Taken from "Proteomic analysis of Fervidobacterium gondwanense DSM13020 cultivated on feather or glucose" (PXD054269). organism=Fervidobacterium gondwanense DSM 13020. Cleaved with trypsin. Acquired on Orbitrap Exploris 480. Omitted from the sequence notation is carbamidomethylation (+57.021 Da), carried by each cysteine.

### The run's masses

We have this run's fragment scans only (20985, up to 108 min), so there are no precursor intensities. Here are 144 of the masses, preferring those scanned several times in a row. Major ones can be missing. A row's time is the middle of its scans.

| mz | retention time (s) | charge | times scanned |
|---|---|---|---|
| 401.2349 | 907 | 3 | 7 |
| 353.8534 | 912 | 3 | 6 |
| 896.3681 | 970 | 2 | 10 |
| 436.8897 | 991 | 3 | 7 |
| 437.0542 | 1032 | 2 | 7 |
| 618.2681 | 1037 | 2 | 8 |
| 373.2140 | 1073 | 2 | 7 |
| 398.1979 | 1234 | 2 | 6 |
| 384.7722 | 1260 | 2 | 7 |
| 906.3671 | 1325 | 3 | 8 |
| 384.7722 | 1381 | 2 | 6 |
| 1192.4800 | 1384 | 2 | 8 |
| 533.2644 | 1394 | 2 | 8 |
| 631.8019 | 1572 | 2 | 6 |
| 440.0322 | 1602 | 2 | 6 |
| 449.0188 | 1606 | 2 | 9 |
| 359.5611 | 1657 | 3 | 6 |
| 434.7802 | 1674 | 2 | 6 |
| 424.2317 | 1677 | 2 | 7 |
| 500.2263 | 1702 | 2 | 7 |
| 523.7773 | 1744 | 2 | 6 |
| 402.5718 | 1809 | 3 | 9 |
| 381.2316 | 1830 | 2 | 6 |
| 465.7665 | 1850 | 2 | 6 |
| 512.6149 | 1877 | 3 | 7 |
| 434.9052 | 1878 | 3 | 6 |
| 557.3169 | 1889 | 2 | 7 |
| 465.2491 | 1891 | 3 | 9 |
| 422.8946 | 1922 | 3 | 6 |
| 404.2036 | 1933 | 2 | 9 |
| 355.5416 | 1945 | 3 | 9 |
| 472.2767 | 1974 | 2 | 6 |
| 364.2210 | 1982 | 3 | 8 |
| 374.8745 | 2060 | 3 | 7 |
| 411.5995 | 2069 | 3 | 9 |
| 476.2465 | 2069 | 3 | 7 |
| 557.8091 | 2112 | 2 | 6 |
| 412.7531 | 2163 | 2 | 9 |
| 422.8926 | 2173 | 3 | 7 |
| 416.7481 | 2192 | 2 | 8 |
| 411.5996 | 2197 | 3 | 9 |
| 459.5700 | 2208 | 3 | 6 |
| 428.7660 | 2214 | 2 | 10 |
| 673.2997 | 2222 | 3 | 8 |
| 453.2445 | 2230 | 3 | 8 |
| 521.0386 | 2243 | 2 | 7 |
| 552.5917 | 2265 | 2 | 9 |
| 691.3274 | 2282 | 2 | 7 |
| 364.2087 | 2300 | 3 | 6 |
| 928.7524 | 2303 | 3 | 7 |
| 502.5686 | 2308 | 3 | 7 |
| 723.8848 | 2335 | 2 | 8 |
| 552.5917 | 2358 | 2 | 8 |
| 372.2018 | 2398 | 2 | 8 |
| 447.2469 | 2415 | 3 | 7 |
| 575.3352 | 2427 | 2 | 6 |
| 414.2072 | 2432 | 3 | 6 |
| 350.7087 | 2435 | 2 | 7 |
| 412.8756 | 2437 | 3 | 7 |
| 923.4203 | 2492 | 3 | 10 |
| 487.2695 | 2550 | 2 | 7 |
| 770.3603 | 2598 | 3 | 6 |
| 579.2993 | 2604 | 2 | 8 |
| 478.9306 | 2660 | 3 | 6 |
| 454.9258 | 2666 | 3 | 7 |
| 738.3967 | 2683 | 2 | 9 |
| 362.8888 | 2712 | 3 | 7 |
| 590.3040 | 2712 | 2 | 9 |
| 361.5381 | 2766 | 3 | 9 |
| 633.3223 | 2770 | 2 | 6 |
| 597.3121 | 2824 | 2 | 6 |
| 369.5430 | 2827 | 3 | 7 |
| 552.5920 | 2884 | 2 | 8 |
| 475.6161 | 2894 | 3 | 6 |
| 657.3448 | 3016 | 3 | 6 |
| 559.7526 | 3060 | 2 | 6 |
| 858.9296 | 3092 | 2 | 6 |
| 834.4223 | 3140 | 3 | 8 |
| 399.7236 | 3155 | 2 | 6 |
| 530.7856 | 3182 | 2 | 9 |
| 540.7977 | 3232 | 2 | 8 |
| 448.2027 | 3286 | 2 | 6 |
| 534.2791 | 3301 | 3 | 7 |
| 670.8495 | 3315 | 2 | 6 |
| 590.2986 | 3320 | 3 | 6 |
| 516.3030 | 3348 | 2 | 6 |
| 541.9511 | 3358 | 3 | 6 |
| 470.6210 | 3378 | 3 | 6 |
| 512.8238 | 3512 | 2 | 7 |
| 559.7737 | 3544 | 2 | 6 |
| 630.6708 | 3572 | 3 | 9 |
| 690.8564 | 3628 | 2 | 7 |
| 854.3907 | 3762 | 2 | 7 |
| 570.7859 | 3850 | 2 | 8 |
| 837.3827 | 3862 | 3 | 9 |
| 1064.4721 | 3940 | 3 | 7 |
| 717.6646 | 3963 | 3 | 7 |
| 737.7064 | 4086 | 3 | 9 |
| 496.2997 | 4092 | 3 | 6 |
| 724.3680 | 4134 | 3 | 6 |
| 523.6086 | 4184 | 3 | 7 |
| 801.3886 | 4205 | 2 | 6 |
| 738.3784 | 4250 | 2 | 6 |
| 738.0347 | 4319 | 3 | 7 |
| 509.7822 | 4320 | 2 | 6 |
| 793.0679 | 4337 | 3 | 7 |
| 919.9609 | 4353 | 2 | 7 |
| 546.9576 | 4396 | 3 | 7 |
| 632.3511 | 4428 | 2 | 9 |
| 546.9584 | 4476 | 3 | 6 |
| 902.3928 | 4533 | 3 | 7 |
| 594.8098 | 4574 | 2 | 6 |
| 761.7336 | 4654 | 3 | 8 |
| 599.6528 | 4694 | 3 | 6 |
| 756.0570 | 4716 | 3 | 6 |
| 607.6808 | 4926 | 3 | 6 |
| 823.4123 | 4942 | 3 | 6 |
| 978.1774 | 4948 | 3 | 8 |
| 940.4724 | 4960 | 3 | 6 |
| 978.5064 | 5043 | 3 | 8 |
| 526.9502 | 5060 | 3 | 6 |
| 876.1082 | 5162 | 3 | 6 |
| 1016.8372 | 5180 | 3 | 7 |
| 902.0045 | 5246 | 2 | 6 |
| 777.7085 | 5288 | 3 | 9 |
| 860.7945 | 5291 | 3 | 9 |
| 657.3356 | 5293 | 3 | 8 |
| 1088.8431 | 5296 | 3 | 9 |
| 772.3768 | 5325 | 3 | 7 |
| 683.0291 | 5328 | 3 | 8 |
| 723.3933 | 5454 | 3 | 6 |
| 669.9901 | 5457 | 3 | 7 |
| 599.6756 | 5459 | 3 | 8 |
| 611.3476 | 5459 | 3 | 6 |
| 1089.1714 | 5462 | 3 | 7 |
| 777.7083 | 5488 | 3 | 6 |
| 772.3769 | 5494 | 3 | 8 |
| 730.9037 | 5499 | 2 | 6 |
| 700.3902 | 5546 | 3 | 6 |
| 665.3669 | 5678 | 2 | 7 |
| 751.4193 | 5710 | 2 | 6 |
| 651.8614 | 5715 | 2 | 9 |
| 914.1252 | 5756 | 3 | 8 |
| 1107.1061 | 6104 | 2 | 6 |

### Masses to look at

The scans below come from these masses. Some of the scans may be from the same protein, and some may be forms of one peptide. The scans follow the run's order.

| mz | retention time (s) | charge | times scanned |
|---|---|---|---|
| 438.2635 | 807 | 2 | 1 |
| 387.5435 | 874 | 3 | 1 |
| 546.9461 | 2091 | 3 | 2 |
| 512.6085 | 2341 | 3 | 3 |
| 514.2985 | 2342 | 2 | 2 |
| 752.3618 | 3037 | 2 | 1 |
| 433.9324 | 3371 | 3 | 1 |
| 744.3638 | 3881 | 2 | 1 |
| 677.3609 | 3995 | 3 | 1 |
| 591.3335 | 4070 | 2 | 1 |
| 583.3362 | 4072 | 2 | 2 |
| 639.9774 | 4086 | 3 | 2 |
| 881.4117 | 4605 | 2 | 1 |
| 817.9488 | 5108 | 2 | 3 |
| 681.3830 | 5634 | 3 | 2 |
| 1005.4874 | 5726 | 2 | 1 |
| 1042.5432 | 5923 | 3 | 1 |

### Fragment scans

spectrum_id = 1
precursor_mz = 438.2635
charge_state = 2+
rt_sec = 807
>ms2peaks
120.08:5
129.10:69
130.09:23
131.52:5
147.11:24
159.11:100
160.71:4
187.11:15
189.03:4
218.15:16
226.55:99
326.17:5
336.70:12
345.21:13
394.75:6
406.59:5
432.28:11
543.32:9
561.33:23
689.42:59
Best match: SVKETLAK
Certainty: firm
Lower-ranked matches: none close
Matched peaks: 147.11 y1 +K | 218.15 y2 +A | 432.28 y4 +TL | 561.33 y5 +E | 689.42 y6 +K | 345.21 y6++ | 394.75 y7++ +V | 187.11 b2 +SV | 129.10 y1-H2O | 130.09 y1-NH3 | 543.32 y5-H2O | 336.70 y6-NH3++ | 159.11 a2

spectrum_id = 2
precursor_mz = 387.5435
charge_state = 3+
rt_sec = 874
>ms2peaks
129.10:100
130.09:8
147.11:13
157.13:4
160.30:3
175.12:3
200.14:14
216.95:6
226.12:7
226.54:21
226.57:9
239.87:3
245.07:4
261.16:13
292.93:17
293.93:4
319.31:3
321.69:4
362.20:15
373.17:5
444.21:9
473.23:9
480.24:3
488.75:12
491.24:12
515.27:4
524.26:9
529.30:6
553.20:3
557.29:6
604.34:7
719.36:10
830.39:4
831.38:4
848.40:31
Best match: IAKEDIETNK
Certainty: firm
Lower-ranked matches: none close
Matched peaks: 147.11 y1 +K | 261.16 y2 +N | 362.20 y3 +T | 491.24 y4 +E | 604.34 y5 +I | 719.36 y6 +D | 848.40 y7 +E | 488.75 y8++ +K | 524.26 y9++ +A | 557.29 b5 | 129.10 y1-H2O | 130.09 y1-NH3 | 473.23 y4-H2O | 830.39 y7-H2O | 831.38 y7-NH3 | 480.24 y8-NH3++ | 515.27 y9-H2O++ | 157.13 a2 | 529.30 a5 | 200.14 internal AK | 373.17 internal KED | 444.21 internal AKED

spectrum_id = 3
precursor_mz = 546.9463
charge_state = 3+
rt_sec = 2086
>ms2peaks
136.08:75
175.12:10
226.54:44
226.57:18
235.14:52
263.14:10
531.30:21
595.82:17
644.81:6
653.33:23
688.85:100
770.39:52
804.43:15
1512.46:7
Best match: VYADETRPYLQGAR
Certainty: firm
Lower-ranked matches: none close
Matched peaks: 175.12 y1 +R | 804.43 y7 | 531.30 y9++ +TR | 595.82 y10++ +E | 653.33 y11++ +D | 688.85 y12++ +A | 770.39 y13++ +Y | 263.14 b2 +VY | 644.81 y11-NH3++ | 235.14 a2 | 136.08 imm Y

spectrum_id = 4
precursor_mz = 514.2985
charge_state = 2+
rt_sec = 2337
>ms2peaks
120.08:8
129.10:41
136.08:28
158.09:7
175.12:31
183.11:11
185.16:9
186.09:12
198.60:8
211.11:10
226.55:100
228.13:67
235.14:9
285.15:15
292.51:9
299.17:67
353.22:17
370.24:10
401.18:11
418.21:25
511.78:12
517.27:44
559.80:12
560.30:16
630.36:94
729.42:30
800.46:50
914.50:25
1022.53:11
Best match: INAVIVGADR
Certainty: firm
Lower-ranked matches: none close
Matched peaks: 175.12 y1 +R | 418.21 y4 +GAD | 517.27 y5 +V | 630.36 y6 +I | 729.42 y7 +V | 800.46 y8 +A | 914.50 y9 +N | 228.13 b2 +IN | 299.17 b3 +A | 158.09 y1-NH3 | 211.11 b2-NH3 | 186.09 internal NA | 285.15 internal NAV

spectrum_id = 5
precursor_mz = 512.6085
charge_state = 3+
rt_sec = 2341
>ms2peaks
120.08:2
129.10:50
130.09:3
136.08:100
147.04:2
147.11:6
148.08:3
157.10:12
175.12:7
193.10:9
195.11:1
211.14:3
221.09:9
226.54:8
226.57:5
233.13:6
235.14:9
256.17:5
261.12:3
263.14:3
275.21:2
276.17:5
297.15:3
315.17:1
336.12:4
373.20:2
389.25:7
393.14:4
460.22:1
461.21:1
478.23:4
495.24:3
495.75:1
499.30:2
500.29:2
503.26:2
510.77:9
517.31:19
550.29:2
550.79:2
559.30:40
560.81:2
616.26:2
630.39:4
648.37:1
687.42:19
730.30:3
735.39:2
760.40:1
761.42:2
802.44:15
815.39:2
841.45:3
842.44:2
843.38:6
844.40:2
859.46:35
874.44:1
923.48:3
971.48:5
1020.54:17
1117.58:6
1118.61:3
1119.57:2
Best match: GVVYPPYEENLKK
Certainty: firm
Lower-ranked matches: none close
Matched peaks: 147.11 y1 +K | 275.21 y2 +K | 923.48 y7 | 1020.54 y8 +P | 510.77 y8++ | 559.30 y9++ +P | 157.10 b2 +GV | 256.17 b3 +V | 130.09 y1-NH3 | 550.29 y9-H2O++ | 550.79 y9-NH3++ | 129.10 a2 | 195.11 internal PP | 233.13 internal YP-CO | 235.14 internal VY-CO | 261.12 internal YP | 263.14 internal VY | 730.30 internal PPYEEN | 136.08 imm Y
Probably co-isolated: YGDGIQLTR/2 at m/z 511.77, with 175.12 y1 | 221.09 b2 | 276.17 y2 | 336.12 b3 | 389.25 y3 | 393.14 b4 | 517.31 y4 | 630.39 y5 | 687.42 y6 | 802.44 y7 | 859.46 y8

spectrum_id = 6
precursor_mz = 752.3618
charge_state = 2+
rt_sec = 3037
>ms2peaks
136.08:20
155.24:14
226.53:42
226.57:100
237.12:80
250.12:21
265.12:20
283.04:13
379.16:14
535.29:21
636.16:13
Best match: TYNYEQAVLQM[Oxidation]K
Certainty: good
Lower-ranked matches: none close
Matched peaks: 535.29 y4 | 265.12 b2 +TY | 379.16 b3 +N | 237.12 a2 | 136.08 imm Y

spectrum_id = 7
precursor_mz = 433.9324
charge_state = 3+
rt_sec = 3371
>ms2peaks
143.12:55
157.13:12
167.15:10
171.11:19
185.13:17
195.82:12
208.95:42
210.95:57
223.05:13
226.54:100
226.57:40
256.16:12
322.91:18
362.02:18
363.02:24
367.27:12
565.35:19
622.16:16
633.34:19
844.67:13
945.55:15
Best match: AVALAIKEMVVR
Certainty: good
Lower-ranked matches: none close
Matched peaks: 633.34 y5 | 945.55 y8 +AIK | 565.35 y10++ +AL | 171.11 b2 +AV | 143.12 a2 | 256.16 internal ALA

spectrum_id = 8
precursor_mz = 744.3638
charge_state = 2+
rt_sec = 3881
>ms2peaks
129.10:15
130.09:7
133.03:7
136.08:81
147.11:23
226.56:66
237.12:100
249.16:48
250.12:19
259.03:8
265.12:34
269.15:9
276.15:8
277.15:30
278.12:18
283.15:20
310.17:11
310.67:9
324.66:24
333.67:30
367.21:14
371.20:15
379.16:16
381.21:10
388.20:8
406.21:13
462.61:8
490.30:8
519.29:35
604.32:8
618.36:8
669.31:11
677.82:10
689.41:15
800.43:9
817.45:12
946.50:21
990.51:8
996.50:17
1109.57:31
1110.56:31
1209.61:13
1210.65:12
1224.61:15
Compared with scan 6, the neutral mass is about 16.00 Da lighter. The peaks in common include that scan's b2 and b3. Shifted by that mass: scan 6's y4 to 519.29.
Best match: TYNYEQAVLQMK
Certainty: firm
Lower-ranked matches: none close
Matched peaks: 147.11 y1 +K | 406.21 y3 +QM | 519.29 y4 +L | 618.36 y5 +V | 689.41 y6 +A | 817.45 y7 +Q | 946.50 y8 +E | 1109.57 y9 +Y | 265.12 b2 +TY | 379.16 b3 +N | 129.10 y1-H2O | 130.09 y1-NH3 | 388.20 y3-H2O | 800.43 y7-NH3 | 237.12 a2 | 250.12 internal YN-CO | 278.12 internal YN | 136.08 imm Y

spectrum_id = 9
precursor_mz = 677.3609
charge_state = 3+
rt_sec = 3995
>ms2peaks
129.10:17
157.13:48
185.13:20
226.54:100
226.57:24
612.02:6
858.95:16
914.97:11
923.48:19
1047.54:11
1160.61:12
Best match: ALEDEAIKIAKEDIETNK
Certainty: tentative
Lower-ranked matches: none close
Matched peaks: 1047.54 y9 | 1160.61 y10 +I | 858.95 y15++ | 923.48 y16++ +E | 185.13 b2 +AL | 129.10 y1-H2O | 914.97 y16-NH3++ | 157.13 a2

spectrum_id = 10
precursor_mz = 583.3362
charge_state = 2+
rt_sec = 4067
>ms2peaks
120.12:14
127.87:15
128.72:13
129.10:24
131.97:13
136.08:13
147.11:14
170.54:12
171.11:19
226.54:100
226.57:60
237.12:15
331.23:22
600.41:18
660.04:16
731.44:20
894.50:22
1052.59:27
Best match: IGTYMVAVLAK
Certainty: firm
Lower-ranked matches: none close
Matched peaks: 147.11 y1 +K | 331.23 y3 +LA | 600.41 y6 +VAV | 731.44 y7 +M | 894.50 y8 +Y | 1052.59 y10 +GT | 171.11 b2 +IG | 129.10 y1-H2O | 136.08 imm Y

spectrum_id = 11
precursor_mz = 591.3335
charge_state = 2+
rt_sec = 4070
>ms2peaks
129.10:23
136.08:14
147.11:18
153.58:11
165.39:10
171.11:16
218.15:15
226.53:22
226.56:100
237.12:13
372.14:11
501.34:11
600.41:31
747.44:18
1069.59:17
Relative to scan 10, this peptide measures about 15.99 Da heavier. Shared peaks include scan 10's b2, y1 and y6. Moved by the same mass: that scan's y7 to 747.44.
Best match: IGTYM[Oxidation]VAVLAK
Certainty: firm
Lower-ranked matches: none close
Matched peaks: 147.11 y1 +K | 218.15 y2 +A | 501.34 y5 +AVL | 600.41 y6 +V | 747.44 y7 +M[Oxidation] | 171.11 b2 +IG | 129.10 y1-H2O | 136.08 imm Y

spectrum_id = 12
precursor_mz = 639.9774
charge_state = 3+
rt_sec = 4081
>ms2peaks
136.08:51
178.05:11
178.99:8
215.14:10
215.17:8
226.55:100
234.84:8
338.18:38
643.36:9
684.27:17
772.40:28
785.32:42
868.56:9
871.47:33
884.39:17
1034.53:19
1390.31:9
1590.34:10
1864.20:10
Best match: RLPFEEVYVTCADYR
Certainty: firm
Lower-ranked matches: none close
Matched peaks: 338.18 y2 +YR | 684.27 y5 +CAD | 785.32 y6 +T | 884.39 y7 +V | 643.36 b5 | 772.40 b6 +E | 871.47 b7 +V | 1034.53 b8 +Y | 136.08 imm Y

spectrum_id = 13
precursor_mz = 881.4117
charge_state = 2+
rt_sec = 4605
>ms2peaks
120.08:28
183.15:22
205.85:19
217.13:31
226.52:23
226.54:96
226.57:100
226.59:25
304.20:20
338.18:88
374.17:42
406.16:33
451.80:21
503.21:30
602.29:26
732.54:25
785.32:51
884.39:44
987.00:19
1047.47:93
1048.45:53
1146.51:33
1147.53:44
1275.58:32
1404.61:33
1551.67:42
Relative to scan 12, this peptide measures about 156.10 Da lighter. The peaks in common include scan 12's y2, y6 and y7.
Best match: LPFEEVYVTCADYR
Certainty: firm
Lower-ranked matches: none close
Matched peaks: 338.18 y2 +YR | 785.32 y6 | 884.39 y7 +V | 1047.47 y8 +Y | 1146.51 y9 +V | 1275.58 y10 +E | 1404.61 y11 +E | 1551.67 y12 +F | 183.15 a2 | 374.17 internal PFE | 503.21 internal PFEE | 120.08 imm F

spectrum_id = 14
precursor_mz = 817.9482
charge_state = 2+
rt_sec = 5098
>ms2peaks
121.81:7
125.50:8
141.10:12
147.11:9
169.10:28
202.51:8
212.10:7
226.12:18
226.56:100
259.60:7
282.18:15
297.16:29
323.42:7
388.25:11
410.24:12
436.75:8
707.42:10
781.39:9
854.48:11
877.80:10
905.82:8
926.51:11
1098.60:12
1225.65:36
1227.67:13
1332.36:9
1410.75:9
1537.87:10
Best match: GAPAIGATAAFGYVLGAK
Certainty: good
Lower-ranked matches: none close
Matched peaks: 147.11 y1 +K | 388.25 y4 +LGA | 707.42 y7 +GYV | 854.48 y8 +F | 1225.65 y13 | 226.12 b3 +GAP | 297.16 b4 +A | 410.24 b5 +I | 282.18 internal PAI

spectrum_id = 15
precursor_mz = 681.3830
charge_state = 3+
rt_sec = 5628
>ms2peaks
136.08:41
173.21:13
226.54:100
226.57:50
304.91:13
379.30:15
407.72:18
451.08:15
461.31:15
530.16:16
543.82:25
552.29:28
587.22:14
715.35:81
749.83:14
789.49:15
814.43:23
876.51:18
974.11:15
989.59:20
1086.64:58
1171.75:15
Best match: HGIPFYVAAPLSTIDLSIK
Certainty: good
Lower-ranked matches: none close
Matched peaks: 876.51 y8 | 989.59 y9 +L | 1086.64 y10 +P | 543.82 y10++ | 552.29 b5 | 715.35 b6 +Y | 814.43 b7 +V | 407.72 b7++ | 136.08 imm Y

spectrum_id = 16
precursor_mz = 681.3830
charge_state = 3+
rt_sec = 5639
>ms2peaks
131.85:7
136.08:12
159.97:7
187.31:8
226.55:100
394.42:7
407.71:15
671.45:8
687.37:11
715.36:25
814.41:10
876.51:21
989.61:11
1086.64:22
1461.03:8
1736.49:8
Same precursor as scan 15 and at about the same time. Recurring here: scan 15's b6, b7, b7++, y8 and y10.
Best match: HGIPFYVAAPLSTIDLSIK
Certainty: tentative
Lower-ranked matches: none close
Matched peaks: 876.51 y8 | 1086.64 y10 +PL | 715.36 b6 | 814.41 b7 +V | 407.71 b7++ | 136.08 imm Y

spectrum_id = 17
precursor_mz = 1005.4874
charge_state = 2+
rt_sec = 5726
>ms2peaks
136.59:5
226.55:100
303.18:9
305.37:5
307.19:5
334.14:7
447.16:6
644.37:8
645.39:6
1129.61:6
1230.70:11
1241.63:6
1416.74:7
Best match: TMTMEWTGDTLVLIDQR
Certainty: good
Lower-ranked matches: none close
Matched peaks: 303.18 y2 +QR | 644.37 y5 +LID | 1129.61 y10 | 1416.74 y12 +WT | 447.16 b4-H2O

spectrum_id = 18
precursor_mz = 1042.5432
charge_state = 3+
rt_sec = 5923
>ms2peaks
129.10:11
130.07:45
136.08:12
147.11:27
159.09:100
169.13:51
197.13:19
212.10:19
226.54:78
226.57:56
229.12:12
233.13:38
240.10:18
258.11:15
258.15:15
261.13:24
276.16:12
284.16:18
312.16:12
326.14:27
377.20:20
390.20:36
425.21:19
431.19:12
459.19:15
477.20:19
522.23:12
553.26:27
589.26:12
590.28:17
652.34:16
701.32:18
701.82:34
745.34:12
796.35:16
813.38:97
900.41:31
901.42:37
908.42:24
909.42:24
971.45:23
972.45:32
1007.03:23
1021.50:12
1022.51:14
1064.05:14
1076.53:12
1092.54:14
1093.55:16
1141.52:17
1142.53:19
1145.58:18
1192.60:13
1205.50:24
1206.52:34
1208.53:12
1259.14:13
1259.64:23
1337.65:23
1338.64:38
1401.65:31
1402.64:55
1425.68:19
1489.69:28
Best match: IAPNNVNIYNPAFDVTEHELVTAIITEK
Certainty: good
Lower-ranked matches: none close
Matched peaks: 147.11 y1 +K | 276.16 y2 +E | 377.20 y3 +T | 1007.03 y18++ | 1064.05 y19++ +N | 1145.58 y20++ +Y | 1259.14 y22++ +NI | 129.10 y1-H2O | 258.15 y2-H2O | 130.07 y2-NH3++ | 1192.60 b11-H2O | 136.08 imm Y | 1259.64 y22++ isotope
Probably co-isolated: M[Oxidation]IDTLFNGLAVEQWSPVSM[Oxidation]ASPYYNEK/3 at m/z 1041.49, with 261.13 b2 | 390.20 y3 | 477.20 b4 | 553.26 y4 | 590.28 b5 | 813.38 y6 | 900.41 y7 | 908.42 b8 | 1021.50 b9 | 1092.54 b10

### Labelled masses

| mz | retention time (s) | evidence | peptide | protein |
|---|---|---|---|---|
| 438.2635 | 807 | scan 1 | SVKETLAK | mtnA |
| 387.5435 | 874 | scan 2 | IAKEDIETNK | mtnA |
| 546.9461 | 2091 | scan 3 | VYADETRPYLQGAR | mtnA |
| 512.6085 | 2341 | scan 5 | GVVYPPYEENLKK | mtnA |
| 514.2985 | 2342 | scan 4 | INAVIVGADR | mtnA |
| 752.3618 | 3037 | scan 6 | TYNYEQAVLQM[Oxidation]K | mtnA |
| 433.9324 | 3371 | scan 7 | AVALAIKEMVVR | mtnA |
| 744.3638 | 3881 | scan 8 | TYNYEQAVLQMK | mtnA |
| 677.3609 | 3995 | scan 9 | ALEDEAIKIAKEDIETNK (uncertain) | mtnA, if the peptide is right |
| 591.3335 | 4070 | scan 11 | IGTYM[Oxidation]VAVLAK | mtnA |
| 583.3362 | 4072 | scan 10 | IGTYMVAVLAK | mtnA |
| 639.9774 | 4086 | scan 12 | RLPFEEVYVTCADYR | mtnA |
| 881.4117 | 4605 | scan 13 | LPFEEVYVTCADYR | mtnA |
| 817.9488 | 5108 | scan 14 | GAPAIGATAAFGYVLGAK | mtnA |
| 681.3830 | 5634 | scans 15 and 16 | HGIPFYVAAPLSTIDLSIK | mtnA |
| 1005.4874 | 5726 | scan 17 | TMTMEWTGDTLVLIDQR | mtnA |
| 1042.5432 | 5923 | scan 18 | IAPNNVNIYNPAFDVTEHELVTAIITEK | mtnA |

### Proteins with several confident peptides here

- Scans 1, 2, 3, 4, 5, 6, 7, 8, 10, 11, 12, 13, 14, 15, 17 and 18: 14 peptides of Methylthioribose-1-phosphate isomerase (mtnA, A0A1M7RUE6). These scans cover residues 5-66, 72-91, 130-139, 188-201, 231-240, 251-261, 263-281 and 304-344 of its 348 residues. Scans 9 and 16 may belong here too.